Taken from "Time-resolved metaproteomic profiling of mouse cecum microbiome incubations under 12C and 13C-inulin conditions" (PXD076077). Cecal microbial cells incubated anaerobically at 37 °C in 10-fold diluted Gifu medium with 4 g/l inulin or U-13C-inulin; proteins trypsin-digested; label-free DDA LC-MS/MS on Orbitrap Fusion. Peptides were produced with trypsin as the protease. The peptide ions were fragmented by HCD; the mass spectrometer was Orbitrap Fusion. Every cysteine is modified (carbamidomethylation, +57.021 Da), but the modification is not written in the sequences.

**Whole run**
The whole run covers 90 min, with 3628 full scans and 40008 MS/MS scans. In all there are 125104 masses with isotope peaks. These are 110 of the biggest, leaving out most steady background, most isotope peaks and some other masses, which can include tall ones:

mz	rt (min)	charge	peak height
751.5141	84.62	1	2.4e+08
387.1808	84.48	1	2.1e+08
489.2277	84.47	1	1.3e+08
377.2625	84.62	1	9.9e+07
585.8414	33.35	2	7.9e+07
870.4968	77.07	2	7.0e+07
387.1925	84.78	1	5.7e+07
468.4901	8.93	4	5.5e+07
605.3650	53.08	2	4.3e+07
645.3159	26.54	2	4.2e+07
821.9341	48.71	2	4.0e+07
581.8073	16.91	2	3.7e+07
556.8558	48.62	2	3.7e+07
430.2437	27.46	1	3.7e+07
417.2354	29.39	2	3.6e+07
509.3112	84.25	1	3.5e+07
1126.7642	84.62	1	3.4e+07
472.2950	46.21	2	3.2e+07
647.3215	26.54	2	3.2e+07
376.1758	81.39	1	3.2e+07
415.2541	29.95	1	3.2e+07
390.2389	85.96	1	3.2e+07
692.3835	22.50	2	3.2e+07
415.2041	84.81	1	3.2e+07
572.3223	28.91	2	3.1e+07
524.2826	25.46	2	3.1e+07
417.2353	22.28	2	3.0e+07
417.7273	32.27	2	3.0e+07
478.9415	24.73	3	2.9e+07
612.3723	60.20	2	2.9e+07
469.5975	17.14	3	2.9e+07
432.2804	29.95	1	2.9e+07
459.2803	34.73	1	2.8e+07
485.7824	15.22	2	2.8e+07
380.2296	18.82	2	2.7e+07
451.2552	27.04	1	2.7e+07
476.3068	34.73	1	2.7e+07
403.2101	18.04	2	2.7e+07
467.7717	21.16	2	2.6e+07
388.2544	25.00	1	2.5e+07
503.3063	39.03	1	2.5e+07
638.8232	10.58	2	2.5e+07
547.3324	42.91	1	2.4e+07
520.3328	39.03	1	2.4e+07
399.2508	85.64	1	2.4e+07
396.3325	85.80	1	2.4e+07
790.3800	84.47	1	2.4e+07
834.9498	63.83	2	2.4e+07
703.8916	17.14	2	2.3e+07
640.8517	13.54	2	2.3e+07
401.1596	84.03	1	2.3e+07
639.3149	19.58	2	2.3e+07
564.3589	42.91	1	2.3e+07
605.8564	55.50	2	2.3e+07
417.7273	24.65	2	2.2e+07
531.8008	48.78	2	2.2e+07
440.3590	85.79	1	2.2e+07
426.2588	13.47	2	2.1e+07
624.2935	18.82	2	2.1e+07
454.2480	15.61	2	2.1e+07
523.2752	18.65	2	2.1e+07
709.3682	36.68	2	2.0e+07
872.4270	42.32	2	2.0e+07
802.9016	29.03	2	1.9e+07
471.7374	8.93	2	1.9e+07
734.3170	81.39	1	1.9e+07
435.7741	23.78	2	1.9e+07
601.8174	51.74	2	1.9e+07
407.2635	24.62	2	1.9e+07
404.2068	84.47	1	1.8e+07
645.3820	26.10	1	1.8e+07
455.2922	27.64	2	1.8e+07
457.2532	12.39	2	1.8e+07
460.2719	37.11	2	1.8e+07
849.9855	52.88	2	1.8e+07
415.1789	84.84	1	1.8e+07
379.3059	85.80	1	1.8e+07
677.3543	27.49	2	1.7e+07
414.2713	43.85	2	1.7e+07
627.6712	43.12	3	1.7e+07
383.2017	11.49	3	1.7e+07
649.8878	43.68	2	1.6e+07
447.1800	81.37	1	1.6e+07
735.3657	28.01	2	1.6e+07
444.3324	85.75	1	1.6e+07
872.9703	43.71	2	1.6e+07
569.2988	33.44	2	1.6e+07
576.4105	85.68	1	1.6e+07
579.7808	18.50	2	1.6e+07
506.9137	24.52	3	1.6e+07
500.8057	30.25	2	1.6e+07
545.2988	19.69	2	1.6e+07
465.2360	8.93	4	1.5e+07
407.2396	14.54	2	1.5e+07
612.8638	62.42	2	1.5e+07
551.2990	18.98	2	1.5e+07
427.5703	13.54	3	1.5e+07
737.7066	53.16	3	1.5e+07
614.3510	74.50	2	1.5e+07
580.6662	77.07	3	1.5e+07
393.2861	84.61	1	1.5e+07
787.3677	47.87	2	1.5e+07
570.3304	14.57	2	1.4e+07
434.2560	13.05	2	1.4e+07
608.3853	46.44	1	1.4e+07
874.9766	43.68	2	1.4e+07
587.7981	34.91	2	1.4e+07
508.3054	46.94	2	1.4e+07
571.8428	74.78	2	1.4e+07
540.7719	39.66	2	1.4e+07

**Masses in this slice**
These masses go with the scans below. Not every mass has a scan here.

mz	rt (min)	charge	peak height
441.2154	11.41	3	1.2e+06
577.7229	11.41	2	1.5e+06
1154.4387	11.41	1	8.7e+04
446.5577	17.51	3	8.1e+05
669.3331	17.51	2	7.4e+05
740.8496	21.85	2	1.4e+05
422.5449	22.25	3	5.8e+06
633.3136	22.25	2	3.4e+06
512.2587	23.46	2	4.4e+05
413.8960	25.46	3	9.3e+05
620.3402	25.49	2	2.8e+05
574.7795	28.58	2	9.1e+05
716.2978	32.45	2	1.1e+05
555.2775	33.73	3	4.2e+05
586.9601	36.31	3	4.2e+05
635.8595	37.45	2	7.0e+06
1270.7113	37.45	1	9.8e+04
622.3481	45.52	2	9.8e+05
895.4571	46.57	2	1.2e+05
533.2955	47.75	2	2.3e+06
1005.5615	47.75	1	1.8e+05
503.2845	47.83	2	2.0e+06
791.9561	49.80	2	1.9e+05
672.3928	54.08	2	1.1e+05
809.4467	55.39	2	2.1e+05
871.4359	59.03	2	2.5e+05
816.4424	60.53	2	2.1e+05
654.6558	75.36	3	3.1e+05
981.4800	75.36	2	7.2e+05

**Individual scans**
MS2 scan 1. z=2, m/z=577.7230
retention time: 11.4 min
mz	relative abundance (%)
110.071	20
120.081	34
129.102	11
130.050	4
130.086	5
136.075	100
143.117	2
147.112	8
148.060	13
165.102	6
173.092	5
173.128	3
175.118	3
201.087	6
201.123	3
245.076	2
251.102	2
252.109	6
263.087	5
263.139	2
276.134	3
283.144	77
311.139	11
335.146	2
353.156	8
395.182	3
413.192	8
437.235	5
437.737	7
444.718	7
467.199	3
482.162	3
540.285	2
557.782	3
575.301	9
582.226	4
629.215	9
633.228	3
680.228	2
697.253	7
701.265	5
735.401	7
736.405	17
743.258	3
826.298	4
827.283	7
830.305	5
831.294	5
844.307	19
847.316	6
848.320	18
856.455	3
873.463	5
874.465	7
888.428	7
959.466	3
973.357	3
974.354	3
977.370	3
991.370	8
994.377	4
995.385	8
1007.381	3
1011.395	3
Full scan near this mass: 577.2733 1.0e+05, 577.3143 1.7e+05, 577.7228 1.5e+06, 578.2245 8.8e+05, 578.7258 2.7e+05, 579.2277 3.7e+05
Fragment assignments: y1 = 148.060 | y2 = 263.087 | y5 = 629.215 | y6 = 743.258 | y7 = 844.307 | y8 = 991.370 | b2 = 311.139 | b8 = 1007.381 | y1-H2O = 130.050 | y2-H2O = 245.076 | y7-H2O = 826.298 | y7-NH3 = 827.283 | y8-H2O = 973.357 | y8-NH3 = 974.354 | a2 = 283.144 | internal NH = 252.109 | internal TNH-H2O = 335.146 | internal TNH = 353.156 | internal TNHN = 467.199 | internal HNDD = 482.162 | imm(H) = 110.071 | imm(F) = 120.081 | imm(Y) = 136.075
Candidates, best first:
1. YFTNHNDDE (high)

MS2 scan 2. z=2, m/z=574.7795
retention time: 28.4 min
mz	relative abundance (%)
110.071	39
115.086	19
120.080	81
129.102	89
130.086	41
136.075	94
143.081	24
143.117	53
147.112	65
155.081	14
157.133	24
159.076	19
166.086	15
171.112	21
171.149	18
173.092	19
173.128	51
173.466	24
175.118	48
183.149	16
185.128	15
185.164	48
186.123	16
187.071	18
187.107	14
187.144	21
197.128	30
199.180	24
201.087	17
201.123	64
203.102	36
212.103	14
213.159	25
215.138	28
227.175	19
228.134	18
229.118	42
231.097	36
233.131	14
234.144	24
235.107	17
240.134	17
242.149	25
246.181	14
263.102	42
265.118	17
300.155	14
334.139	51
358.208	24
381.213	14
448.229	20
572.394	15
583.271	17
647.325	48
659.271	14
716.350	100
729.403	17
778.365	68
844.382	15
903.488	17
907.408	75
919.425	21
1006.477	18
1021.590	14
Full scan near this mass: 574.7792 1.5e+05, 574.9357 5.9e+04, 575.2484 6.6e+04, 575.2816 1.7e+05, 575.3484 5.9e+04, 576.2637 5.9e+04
Fragment assignments: y1 = 175.118 | y3 = 448.229 | y5 = 647.325 | y6 = 778.365 | y7 = 907.408 | y8 = 1006.477 | b2 = 143.081 | b3 = 242.149 | a2 = 115.086
Candidates, best first:
1. AAVEMAQSWR (high)

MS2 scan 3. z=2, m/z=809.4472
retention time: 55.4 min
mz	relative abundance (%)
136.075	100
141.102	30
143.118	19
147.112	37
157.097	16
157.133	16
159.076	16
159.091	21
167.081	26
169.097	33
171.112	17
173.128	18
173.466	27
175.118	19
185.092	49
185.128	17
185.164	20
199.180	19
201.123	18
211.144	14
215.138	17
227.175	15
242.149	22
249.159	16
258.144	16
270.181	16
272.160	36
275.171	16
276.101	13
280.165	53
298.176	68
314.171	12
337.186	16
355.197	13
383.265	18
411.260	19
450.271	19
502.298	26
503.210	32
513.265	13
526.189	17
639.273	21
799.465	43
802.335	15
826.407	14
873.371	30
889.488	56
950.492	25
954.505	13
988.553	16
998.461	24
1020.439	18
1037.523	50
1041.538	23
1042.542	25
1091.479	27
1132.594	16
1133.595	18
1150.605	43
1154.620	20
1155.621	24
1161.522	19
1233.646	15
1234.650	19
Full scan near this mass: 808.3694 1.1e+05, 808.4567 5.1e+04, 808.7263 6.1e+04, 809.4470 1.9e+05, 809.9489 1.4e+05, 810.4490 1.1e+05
Fragment assignments: y1 = 147.112 | y2 = 275.171 | y4 = 502.298 | y8 = 950.492 | y9 = 1037.523 | y10 = 1150.605 | b2 = 171.112 | b4 = 355.197 | y2-NH3 = 258.144 | y10-H2O = 1132.594 | b4-H2O = 337.186 | b5-H2O = 450.271 | a2 = 143.118 | internal LSA = 272.160 | internal PSI-H2O = 280.165 | internal PSI = 298.176 | internal PSIL = 411.260 | imm(Y) = 136.075 | y10-H2O 13C = 1133.595
Candidates, best first:
1. VAPSILSADYVNLQK (high)

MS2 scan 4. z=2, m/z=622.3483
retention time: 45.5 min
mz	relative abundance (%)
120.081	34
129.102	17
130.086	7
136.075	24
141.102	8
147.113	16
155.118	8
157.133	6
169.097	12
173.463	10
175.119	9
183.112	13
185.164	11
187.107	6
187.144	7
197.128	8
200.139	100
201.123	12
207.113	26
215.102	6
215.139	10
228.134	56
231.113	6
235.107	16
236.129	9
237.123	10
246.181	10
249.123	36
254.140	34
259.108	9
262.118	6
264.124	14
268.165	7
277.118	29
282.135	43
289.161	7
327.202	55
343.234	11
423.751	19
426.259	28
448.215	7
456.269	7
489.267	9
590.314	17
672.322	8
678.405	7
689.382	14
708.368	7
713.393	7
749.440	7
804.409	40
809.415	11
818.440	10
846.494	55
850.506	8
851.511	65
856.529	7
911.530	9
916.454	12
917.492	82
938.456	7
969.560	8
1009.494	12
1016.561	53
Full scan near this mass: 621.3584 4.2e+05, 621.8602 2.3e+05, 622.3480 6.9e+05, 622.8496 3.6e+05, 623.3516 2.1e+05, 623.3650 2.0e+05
Fragment assignments: y1 = 147.113 | y2 = 246.181 | y5 = 489.267 | y6 = 590.314 | y7 = 689.382 | y8 = 804.409 | y9 = 917.492 | y10 = 1016.561 | b2 = 228.134 | b3 = 327.202 | y1-H2O = 129.102 | y1-NH3 = 130.086 | a2 = 200.139
Candidates, best first:
1. NLVIDVTGADVK (high)

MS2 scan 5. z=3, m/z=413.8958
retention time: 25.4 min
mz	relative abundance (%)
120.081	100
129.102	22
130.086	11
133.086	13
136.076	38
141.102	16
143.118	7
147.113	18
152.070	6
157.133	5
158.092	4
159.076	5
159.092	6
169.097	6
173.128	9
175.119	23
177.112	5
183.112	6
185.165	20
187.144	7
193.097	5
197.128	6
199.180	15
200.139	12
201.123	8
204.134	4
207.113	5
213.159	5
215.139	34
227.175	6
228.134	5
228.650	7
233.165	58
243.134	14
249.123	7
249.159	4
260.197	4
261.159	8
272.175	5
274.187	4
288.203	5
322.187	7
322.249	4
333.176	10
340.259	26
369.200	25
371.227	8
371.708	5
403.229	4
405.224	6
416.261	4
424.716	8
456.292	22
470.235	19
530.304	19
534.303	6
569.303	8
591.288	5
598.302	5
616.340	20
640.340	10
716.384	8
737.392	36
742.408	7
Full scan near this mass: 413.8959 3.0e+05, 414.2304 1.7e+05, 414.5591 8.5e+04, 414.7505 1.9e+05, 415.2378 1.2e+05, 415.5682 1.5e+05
Fragment assignments: y1 = 147.113 | y3 = 333.176 | y4 = 470.235 | y5 = 569.303 | y6 = 640.340 | y7 = 737.392 | y7^2 = 369.200 | b2 = 261.159 | y1-H2O = 129.102 | y1-NH3 = 130.086 | y8-H2O^2 = 424.716 | a2 = 233.165 | internal PAVH = 405.224 | internal PAVHGE = 591.288 | imm(F) = 120.081
Candidates, best first:
1. FIIEPAVHGEK (high)

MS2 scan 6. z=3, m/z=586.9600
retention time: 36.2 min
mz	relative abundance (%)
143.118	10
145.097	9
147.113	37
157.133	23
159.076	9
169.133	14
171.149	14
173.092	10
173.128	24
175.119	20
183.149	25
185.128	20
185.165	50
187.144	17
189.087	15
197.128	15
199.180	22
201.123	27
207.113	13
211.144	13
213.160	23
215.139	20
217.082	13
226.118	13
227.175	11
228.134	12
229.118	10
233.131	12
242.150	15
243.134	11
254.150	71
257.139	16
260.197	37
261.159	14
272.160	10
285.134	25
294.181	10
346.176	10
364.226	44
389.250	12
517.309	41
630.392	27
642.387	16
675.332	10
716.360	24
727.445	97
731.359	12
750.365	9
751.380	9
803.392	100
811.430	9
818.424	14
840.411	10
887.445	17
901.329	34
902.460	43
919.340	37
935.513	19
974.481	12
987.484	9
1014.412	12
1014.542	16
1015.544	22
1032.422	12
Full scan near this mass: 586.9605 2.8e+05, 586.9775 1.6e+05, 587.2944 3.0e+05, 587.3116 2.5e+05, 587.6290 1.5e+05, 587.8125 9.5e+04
Fragment assignments: y1 = 175.119 | y3 = 389.250 | y4 = 517.309 | y5 = 630.392 | y6 = 727.445 | y6^2 = 364.226 | b2 = 217.082 | b8 = 919.340 | b9 = 1032.422 | b8-H2O = 901.329 | b9-H2O = 1014.412 | a2 = 189.087 | internal GTI-H2O = 254.150 | internal GTI = 272.160
Candidates, best first:
1. SEEYHDGTIPLQTLR (high)

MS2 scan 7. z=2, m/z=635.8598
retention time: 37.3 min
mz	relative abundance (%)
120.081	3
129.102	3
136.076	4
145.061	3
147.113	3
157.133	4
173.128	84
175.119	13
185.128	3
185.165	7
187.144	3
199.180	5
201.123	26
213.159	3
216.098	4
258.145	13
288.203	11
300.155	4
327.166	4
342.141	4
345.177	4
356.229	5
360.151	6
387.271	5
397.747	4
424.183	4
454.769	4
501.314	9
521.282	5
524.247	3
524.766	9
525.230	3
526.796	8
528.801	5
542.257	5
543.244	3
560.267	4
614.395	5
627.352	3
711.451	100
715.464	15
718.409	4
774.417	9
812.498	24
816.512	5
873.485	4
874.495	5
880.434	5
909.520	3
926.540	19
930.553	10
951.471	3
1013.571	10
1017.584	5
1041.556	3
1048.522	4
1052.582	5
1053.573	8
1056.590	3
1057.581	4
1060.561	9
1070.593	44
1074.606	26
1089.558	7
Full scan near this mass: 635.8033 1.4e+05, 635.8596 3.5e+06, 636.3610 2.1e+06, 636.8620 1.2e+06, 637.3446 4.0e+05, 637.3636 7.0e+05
Fragment assignments: y1 = 175.119 | y2 = 288.203 | y3 = 387.271 | y4 = 501.314 | y5 = 614.395 | y6 = 711.451 | y6^2 = 356.229 | y7 = 812.498 | y8 = 926.540 | y9 = 1013.571 | y10 = 1070.593 | b2 = 201.123 | b3 = 258.145 | b4 = 345.177 | b6 = 560.267 | y7-H2O^2 = 397.747 | y8-NH3 = 909.520 | y8-H2O^2 = 454.769 | y10-H2O = 1052.582 | y10-NH3 = 1053.573 | y10-H2O^2 = 526.796 | b4-H2O = 327.166 | b6-H2O = 542.257 | b6-NH3 = 543.244 | a2 = 173.128 | internal GS = 145.061 | internal VI-CO = 185.165 | internal VI = 213.159 | internal NT = 216.098 | internal GSNT = 360.151
Candidates, best first:
1. SLGSNTPINVIR (high)

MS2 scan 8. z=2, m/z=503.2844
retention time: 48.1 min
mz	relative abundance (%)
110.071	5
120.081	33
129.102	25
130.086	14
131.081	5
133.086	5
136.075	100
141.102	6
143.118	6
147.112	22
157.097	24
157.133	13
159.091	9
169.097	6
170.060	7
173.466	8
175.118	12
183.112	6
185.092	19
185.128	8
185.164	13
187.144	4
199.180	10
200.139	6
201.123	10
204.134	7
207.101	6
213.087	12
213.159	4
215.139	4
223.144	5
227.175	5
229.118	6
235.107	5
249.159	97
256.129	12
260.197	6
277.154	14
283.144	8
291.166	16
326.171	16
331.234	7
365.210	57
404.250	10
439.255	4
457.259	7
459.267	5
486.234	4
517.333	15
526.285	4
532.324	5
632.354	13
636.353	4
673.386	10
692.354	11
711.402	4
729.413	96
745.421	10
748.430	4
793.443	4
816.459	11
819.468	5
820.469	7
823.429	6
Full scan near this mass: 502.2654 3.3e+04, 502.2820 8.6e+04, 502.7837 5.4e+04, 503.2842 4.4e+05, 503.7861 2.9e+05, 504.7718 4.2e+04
Fragment assignments: y1 = 147.112 | y2 = 204.134 | y3 = 291.166 | y4 = 404.250 | y5 = 517.333 | y6 = 632.354 | y7 = 729.413 | y7^2 = 365.210 | b2 = 277.154 | y1-H2O = 129.102 | y1-NH3 = 130.086 | y7-H2O = 711.402 | a2 = 249.159 | internal LS-H2O = 183.112 | internal PD-CO = 185.092 | internal LL-CO = 199.180 | internal LS = 201.123 | internal PD = 213.087 | internal LL = 227.175 | internal DL = 229.118 | internal LPD = 326.171 | internal LPDL = 439.255 | internal PDLLS = 526.285 | imm(Y) = 136.075
Candidates, best first:
1. YLPDLLSGK (high)

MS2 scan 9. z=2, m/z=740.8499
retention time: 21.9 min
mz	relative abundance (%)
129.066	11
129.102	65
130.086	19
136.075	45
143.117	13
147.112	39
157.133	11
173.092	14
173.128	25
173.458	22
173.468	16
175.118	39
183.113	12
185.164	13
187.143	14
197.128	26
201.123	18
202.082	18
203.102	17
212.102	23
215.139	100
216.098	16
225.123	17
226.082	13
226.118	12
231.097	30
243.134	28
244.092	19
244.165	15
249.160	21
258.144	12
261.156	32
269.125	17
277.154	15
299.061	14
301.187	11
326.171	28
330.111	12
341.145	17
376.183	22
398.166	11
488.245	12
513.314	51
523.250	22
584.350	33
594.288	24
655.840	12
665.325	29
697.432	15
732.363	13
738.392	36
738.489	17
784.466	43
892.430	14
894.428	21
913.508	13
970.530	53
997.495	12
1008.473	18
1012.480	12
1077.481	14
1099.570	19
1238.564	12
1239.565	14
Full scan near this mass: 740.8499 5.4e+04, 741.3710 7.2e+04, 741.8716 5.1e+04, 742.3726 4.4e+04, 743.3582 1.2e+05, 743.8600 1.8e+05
Fragment assignments: y1 = 147.112 | y2 = 261.156 | y3 = 376.183 | y4 = 523.250 | y5 = 594.288 | y6 = 665.325 | y8 = 894.428 | y9 = 1008.473 | y11 = 1238.564 | b2 = 243.134 | y1-H2O = 129.102 | y1-NH3 = 130.086 | b2-H2O = 225.123 | b3-H2O = 326.171 | a2 = 215.139 | y11 13C = 1239.565
Candidates, best first:
1. EITENTQAAFDNK (high)

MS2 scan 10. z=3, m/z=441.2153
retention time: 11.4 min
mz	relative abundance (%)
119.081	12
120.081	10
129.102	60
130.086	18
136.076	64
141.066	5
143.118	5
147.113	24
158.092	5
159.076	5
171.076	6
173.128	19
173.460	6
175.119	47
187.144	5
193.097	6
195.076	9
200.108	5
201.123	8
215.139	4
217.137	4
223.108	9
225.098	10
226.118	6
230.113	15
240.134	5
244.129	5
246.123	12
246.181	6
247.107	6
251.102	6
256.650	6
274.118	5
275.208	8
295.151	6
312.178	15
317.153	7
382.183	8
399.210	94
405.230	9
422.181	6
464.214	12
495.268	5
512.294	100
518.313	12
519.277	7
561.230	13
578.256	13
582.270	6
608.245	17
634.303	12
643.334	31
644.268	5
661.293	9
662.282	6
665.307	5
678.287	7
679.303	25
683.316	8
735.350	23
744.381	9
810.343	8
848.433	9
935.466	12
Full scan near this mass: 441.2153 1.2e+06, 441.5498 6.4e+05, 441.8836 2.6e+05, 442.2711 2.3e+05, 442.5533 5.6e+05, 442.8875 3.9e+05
Fragment assignments: y1 = 175.119 | y2 = 312.178 | y3 = 399.210 | y3^2 = 200.108 | y4 = 512.294 | y4^2 = 256.650 | y5 = 643.334 | y6 = 744.381 | b2 = 244.129 | b4 = 464.214 | b5 = 578.256 | b6 = 679.303 | b7 = 810.343 | y1-NH3 = 158.092 | y2-NH3 = 295.151 | y3-NH3 = 382.183 | y4-NH3 = 495.268 | b2-H2O = 226.118 | b5-NH3 = 561.230 | b6-H2O = 661.293 | b6-NH3 = 662.282 | internal IS-CO = 173.128 | internal IS = 201.123 | internal SH = 225.098 | imm(Y) = 136.076
Candidates, best first:
1. KN[Deamidated]GYNTMISHR (high)

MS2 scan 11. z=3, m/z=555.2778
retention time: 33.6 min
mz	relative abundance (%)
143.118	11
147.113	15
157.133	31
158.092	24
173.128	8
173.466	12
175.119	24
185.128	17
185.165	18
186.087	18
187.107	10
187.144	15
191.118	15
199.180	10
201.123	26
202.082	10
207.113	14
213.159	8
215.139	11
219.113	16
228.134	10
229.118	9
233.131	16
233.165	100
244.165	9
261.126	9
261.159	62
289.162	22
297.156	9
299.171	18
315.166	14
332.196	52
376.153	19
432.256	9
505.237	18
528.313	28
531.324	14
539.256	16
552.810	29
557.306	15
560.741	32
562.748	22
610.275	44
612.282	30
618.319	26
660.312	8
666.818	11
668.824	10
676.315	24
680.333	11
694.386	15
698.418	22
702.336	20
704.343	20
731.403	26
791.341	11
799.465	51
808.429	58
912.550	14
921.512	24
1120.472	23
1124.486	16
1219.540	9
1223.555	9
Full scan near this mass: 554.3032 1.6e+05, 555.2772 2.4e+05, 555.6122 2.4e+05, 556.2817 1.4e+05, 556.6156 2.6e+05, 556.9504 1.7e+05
Fragment assignments: y1 = 175.119 | y2 = 289.162 | y4 = 539.256 | y5 = 676.315 | y6 = 791.341 | y10 = 1120.472 | y10^2 = 560.741 | y11 = 1219.540 | y11^2 = 610.275 | y12^2 = 666.818 | y13^2 = 702.336 | b2 = 261.159 | b3 = 332.196 | y1-NH3 = 158.092 | y4-H2O^2 = 261.126 | a2 = 233.165
Candidates, best first:
1. LFAIVGSNADHSYNR (high)

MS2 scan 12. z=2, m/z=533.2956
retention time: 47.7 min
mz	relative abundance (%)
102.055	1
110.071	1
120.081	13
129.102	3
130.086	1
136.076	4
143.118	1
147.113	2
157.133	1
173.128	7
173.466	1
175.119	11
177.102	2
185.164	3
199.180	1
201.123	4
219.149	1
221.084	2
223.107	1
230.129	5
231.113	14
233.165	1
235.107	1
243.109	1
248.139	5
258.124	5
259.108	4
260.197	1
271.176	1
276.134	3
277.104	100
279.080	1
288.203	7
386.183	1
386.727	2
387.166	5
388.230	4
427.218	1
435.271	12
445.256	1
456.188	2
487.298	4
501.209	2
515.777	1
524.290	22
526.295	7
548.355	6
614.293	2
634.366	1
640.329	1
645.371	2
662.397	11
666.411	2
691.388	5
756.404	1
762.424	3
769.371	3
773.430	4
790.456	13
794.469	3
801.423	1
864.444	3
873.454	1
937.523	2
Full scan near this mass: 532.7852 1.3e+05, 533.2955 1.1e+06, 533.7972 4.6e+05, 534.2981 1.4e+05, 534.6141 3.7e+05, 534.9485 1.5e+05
Fragment assignments: y1 = 175.119 | y2 = 288.203 | y3 = 435.271 | y4 = 548.355 | y5 = 662.397 | y6 = 790.456 | y7 = 937.523 | b2 = 276.134 | y2-NH3 = 271.176 | y5-NH3 = 645.371 | y6-NH3 = 773.430 | b2-H2O = 258.124 | b2-NH3 = 259.108 | b3-H2O = 386.183 | b3-NH3 = 387.166 | b4-NH3 = 501.209 | b5-NH3 = 614.293 | b7-H2O = 873.454 | a2 = 248.139 | p-H2O^2 = 524.290 | imm(F) = 120.081
Candidates, best first:
1. QFQNLFIR (high)

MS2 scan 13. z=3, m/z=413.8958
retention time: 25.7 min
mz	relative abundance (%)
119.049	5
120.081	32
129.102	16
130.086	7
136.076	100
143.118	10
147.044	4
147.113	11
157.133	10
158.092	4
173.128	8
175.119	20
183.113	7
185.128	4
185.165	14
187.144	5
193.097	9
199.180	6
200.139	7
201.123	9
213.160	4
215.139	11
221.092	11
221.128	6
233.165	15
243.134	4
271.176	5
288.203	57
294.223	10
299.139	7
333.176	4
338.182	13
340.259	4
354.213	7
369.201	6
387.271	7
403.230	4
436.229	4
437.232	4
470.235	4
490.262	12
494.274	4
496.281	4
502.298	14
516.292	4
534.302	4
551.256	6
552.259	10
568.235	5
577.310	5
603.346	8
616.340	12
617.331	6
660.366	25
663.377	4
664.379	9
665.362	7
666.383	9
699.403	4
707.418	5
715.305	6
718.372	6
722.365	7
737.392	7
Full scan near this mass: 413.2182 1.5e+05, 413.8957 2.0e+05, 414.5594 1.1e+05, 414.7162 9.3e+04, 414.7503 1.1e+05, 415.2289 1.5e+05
The same precursor as scan 5 and at about the same time. The peaks in common include that scan's y1, y3, y4, y7 and y7^2.
Fragment assignments: y1 = 147.113 | y3 = 333.176 | y4 = 470.235 | y7 = 737.392 | y7^2 = 369.201 | y9^2 = 490.262 | y1-H2O = 129.102 | y1-NH3 = 130.086 | a2 = 233.165 | imm(F) = 120.081
Candidates, best first:
1. FIIEPAVHGEK (fairly high)

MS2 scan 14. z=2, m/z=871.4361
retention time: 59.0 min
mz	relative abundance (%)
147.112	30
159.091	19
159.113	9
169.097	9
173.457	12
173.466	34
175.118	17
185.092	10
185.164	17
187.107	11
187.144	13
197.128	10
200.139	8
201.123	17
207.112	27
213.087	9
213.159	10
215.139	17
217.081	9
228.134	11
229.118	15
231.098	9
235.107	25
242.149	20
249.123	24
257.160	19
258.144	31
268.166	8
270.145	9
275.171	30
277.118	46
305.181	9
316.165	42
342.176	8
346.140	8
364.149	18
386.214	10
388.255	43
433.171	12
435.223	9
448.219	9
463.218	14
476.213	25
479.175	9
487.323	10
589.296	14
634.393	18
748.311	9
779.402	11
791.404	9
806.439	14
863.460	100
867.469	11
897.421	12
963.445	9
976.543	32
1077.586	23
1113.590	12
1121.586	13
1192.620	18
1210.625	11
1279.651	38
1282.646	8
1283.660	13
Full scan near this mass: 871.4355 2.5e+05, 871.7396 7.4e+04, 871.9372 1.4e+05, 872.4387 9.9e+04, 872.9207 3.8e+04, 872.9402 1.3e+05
Fragment assignments: y1 = 147.112 | y2 = 275.171 | y3 = 388.255 | y4 = 487.323 | y5 = 634.393 | y7 = 806.439 | y8 = 863.460 | y9 = 976.543 | y10 = 1077.586 | y11 = 1192.620 | y12 = 1279.651 | b2 = 187.107 | b4 = 463.218 | y2-H2O = 257.160 | y2-NH3 = 258.144 | b2-H2O = 169.097 | b3-H2O = 316.165 | b7-H2O = 748.311 | a2 = 159.113 | a4 = 435.223 | internal VI-CO = 185.164 | internal TI-CO = 187.144 | internal TI-H2O = 197.128 | internal SF-CO = 207.112 | internal VI = 213.159 | internal TI = 215.139 | internal ES = 217.081 | internal IGG = 228.134 | internal SF = 235.107 | internal IQ = 242.149 | internal FE-CO = 249.123 | internal FE = 277.118 | internal SFE-H2O = 346.140 | internal SFE = 364.149 | internal FESD = 479.175
Candidates, best first:
1. VSFESDTIGGDFVIQK (high)

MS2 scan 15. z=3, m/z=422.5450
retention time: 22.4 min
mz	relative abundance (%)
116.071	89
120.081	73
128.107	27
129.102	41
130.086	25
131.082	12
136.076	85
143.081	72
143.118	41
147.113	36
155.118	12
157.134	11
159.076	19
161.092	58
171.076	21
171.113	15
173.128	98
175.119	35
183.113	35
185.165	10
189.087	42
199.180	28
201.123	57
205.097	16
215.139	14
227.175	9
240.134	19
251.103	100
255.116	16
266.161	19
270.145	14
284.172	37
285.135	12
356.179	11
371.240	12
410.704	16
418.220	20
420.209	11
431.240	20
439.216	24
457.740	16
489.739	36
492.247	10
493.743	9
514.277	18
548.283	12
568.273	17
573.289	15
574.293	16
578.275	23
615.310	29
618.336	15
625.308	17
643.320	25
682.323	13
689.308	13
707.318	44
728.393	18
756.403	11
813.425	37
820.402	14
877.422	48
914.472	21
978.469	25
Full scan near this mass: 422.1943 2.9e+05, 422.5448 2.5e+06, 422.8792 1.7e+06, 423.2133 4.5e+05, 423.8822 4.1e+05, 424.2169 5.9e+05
Fragment assignments: y1 = 147.113 | y2 = 284.172 | y3 = 431.240 | y4 = 578.275 | y5 = 707.318 | y6 = 820.402 | y6^2 = 410.704 | y7 = 877.422 | y7^2 = 439.216 | y8 = 978.469 | y8^2 = 489.739 | b2 = 189.087 | y1-H2O = 129.102 | y1-NH3 = 130.086 | y2-H2O = 266.161 | y4-CH4SO = 514.277 | y5-CH4SO = 643.320 | y5-H2O = 689.308 | y6-CH4SO = 756.403 | y7-CH4SO = 813.425 | y8-CH4SO = 914.472 | y8-CH4SO^2 = 457.740 | b2-H2O = 171.076 | b3-H2O = 270.145 | a2 = 161.092 | imm(F) = 120.081
Candidates, best first:
1. STVTGLEM[Oxidation]FHK (high)

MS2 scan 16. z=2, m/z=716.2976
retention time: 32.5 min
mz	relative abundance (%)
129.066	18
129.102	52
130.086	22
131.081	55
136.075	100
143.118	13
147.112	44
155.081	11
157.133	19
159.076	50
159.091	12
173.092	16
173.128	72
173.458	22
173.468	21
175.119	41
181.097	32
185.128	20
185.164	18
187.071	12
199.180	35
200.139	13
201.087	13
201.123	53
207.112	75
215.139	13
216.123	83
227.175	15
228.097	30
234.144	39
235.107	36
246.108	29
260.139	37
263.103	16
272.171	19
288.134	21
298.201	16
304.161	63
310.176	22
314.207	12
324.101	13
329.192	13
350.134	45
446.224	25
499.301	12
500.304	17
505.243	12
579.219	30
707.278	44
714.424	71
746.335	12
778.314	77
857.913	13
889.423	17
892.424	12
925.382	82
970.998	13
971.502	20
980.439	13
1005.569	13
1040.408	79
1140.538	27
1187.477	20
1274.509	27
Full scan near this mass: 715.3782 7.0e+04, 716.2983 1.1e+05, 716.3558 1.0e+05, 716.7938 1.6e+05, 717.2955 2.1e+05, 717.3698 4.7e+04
Fragment assignments: y1 = 147.112 | y2 = 234.144 | y6 = 746.335 | y8 = 980.439 | b2 = 324.101 | y1-H2O = 129.102 | y1-NH3 = 130.086 | imm(Y) = 136.075
Candidates, best first:
1. YCQAYFSYDSK (fairly high)

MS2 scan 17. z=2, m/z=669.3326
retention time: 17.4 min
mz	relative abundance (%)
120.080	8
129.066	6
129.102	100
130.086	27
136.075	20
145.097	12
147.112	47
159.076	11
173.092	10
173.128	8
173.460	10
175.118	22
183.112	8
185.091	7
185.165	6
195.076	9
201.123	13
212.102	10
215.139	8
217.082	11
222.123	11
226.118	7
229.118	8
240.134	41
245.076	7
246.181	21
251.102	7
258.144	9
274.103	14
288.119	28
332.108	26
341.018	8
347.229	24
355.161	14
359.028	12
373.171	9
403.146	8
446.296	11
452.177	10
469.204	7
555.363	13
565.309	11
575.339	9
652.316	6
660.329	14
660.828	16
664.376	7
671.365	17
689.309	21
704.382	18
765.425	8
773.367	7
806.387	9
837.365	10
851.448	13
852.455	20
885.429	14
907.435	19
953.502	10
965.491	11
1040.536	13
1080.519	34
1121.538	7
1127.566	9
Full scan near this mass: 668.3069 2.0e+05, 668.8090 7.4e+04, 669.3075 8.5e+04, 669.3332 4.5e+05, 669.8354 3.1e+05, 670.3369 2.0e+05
Fragment assignments: y1 = 147.112 | y2 = 246.181 | y3 = 347.229 | y4 = 446.296 | y5 = 575.339 | y6 = 704.382 | y7 = 851.448 | y8 = 965.491 | y9 = 1080.519 | b2 = 258.144 | b3 = 373.171 | y1-H2O = 129.102 | y1-NH3 = 130.086 | b2-H2O = 240.134 | b3-H2O = 355.161 | b4-H2O = 469.204 | p-H2O^2 = 660.329 | imm(F) = 120.080 | p-H2O^2 13C = 660.828
Candidates, best first:
1. EKDNFEEVTVK (high)

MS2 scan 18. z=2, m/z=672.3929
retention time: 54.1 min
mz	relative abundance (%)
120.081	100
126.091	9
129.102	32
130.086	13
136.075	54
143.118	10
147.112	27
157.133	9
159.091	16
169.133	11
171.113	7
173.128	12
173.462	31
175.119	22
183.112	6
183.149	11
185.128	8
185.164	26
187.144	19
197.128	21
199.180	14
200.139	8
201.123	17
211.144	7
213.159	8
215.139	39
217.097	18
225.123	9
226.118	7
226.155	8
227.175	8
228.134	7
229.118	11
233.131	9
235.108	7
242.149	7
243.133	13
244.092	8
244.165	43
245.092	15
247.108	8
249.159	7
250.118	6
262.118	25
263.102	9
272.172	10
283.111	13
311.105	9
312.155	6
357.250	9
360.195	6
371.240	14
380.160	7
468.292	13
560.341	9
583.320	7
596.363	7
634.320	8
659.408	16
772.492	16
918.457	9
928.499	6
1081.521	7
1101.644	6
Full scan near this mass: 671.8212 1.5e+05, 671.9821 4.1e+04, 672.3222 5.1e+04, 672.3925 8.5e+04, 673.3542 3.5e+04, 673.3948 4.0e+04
Fragment assignments: y1 = 147.112 | y5 = 560.341 | y6 = 659.408 | y7 = 772.492 | y10 = 1101.644 | b2 = 243.133 | y1-H2O = 129.102 | y1-NH3 = 130.086 | b2-H2O = 225.123 | a2 = 215.139
Candidates, best first:
1. EIESLIVATQIK (fairly high)

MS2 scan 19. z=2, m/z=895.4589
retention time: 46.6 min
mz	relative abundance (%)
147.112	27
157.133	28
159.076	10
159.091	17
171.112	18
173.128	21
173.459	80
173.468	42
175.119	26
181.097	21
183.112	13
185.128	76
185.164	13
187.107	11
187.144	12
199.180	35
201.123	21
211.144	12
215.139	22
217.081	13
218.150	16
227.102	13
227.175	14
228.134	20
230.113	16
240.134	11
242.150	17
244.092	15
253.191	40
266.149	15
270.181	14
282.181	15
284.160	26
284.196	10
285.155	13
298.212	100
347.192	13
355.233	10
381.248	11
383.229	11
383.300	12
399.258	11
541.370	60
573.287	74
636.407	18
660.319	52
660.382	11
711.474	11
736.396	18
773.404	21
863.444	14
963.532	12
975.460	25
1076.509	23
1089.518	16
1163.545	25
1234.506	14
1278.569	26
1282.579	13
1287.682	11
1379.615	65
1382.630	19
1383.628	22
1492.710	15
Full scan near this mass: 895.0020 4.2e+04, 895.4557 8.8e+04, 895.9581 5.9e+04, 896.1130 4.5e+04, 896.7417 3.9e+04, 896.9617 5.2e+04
Fragment assignments: y1 = 147.112 | y2 = 218.150 | y3 = 347.192 | y5 = 573.287 | y6 = 660.319 | y7 = 773.404 | y9 = 975.460 | y10 = 1076.509 | y11 = 1163.545 | y12 = 1278.569 | y13 = 1379.615 | y14 = 1492.710 | b2 = 185.128 | b3 = 298.212 | y2-NH3 = 201.123 | a2 = 157.133 | internal IT-CO = 187.144 | internal LI-CO = 199.180 | internal IT = 215.139 | internal TD = 217.081 | internal PE = 227.102 | internal LI = 227.175 | internal ALIT = 399.258
Candidates, best first:
1. IALITDSTSDISPEEAK (high)

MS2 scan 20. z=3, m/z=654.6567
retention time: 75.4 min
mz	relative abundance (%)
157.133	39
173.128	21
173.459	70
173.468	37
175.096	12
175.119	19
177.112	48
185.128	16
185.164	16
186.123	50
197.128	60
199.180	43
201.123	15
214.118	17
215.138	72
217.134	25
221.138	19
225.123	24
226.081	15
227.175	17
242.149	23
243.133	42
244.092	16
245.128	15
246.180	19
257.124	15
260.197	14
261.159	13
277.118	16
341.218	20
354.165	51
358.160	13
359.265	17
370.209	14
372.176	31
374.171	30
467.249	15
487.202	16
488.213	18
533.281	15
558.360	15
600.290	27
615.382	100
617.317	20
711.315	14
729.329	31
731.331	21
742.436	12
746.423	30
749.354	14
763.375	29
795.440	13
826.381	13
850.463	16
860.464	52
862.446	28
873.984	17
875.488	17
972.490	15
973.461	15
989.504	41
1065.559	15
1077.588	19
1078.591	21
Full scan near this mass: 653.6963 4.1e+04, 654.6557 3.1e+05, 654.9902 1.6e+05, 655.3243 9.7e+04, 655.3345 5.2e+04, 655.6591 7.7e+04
Fragment assignments: y2 = 246.180 | y3 = 359.265 | y5 = 558.360 | y6 = 615.382 | y7 = 746.423 | y8 = 860.464 | y9 = 989.504 | y11^2 = 617.317 | b2 = 243.133 | b3 = 372.176 | b6 = 729.329 | b7 = 826.381 | y9-NH3 = 972.490 | b2-H2O = 225.123 | b3-H2O = 354.165 | b4-H2O = 467.249 | b6-H2O = 711.315 | a2 = 215.138 | internal GAQ = 257.124 | internal QLV = 341.218 | internal LED = 358.160 | internal GAQL = 370.209 | internal PFE = 374.171 | internal ELED = 487.202 | internal PFEN = 488.213
Candidates, best first:
1. EIELEDPFENMGAQLVK (high)

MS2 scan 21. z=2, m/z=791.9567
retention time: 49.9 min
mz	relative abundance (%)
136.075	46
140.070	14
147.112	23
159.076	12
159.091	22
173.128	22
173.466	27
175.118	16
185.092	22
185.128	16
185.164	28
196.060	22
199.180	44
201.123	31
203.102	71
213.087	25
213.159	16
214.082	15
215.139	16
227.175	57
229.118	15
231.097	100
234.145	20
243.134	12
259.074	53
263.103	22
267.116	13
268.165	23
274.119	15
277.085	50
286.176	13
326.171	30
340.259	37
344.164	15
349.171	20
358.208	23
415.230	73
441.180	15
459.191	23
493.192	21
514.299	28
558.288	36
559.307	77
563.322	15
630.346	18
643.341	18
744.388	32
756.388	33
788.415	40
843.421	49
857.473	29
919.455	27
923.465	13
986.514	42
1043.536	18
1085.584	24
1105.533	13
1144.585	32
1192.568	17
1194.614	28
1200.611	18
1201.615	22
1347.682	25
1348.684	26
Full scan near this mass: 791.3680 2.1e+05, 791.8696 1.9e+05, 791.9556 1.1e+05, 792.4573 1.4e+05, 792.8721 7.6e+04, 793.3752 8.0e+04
Fragment assignments: y1 = 147.112 | y6 = 558.288 | y8 = 756.388 | y9 = 843.421 | y11 = 1043.536 | y12 = 1144.585 | b2 = 227.175 | b3 = 340.259 | a2 = 199.180
Candidates, best first:
1. LILVTSISPTPAGEGK (high)
Further peaks fit a co-eluting peptide: EM[Oxidation]ISWMGTAPIDSK [z=2] - y2 = 234.145 | b2 = 277.085 | y3 = 349.171 | y5 = 559.307 | y6 = 630.346 | y8 = 788.415 | y9 = 919.455 | y10 = 1105.533 | y11 = 1192.568

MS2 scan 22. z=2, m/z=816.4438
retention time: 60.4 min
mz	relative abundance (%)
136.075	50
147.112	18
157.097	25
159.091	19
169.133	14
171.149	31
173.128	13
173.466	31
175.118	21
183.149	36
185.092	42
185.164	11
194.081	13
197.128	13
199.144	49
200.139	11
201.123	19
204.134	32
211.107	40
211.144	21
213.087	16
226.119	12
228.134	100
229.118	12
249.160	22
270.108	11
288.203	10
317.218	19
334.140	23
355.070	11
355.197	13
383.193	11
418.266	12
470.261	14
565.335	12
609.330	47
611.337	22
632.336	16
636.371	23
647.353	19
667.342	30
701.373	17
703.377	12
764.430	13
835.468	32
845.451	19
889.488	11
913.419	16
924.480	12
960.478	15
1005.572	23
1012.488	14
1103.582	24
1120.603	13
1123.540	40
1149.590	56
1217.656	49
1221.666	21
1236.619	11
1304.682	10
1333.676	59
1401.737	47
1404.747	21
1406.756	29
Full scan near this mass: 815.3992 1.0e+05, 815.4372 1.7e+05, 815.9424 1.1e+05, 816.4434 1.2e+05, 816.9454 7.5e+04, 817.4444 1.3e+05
Fragment assignments: y1 = 175.118 | y2 = 288.203 | y5 = 632.336 | y7 = 845.451 | y8 = 960.478 | y9 = 1123.540 | y10 = 1236.619 | y11 = 1333.676 | y11^2 = 667.342 | b2 = 199.144 | a2 = 171.149 | imm(Y) = 136.075
Candidates, best first:
1. VVVPLYDNVSQELR isolated at M+1 (high)

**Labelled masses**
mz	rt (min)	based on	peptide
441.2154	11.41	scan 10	KN[Deamidated]GYNTMISHR
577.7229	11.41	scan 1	YFTNHNDDE
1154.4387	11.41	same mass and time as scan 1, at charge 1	YFTNHNDDE
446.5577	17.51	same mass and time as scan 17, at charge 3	EKDNFEEVTVK
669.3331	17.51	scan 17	EKDNFEEVTVK
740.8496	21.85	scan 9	EITENTQAAFDNK
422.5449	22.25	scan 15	STVTGLEM[Oxidation]FHK
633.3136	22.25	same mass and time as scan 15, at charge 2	STVTGLEM[Oxidation]FHK
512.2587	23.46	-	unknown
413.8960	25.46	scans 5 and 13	FIIEPAVHGEK
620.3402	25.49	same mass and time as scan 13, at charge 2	FIIEPAVHGEK
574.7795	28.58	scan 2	AAVEMAQSWR
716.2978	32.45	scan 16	YCQAYFSYDSK
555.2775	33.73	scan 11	LFAIVGSNADHSYNR
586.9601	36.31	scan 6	SEEYHDGTIPLQTLR
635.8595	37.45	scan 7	SLGSNTPINVIR
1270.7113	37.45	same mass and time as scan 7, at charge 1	SLGSNTPINVIR
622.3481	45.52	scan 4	NLVIDVTGADVK
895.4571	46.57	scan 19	IALITDSTSDISPEEAK
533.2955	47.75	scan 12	QFQNLFIR
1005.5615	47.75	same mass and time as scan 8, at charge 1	YLPDLLSGK
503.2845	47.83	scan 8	YLPDLLSGK
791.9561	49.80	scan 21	LILVTSISPTPAGEGK
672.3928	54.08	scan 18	EIESLIVATQIK
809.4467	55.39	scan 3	VAPSILSADYVNLQK
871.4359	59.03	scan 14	VSFESDTIGGDFVIQK
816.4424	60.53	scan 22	VVVPLYDNVSQELR isolated at M+1
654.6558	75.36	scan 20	EIELEDPFENMGAQLVK
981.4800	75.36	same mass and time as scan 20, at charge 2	EIELEDPFENMGAQLVK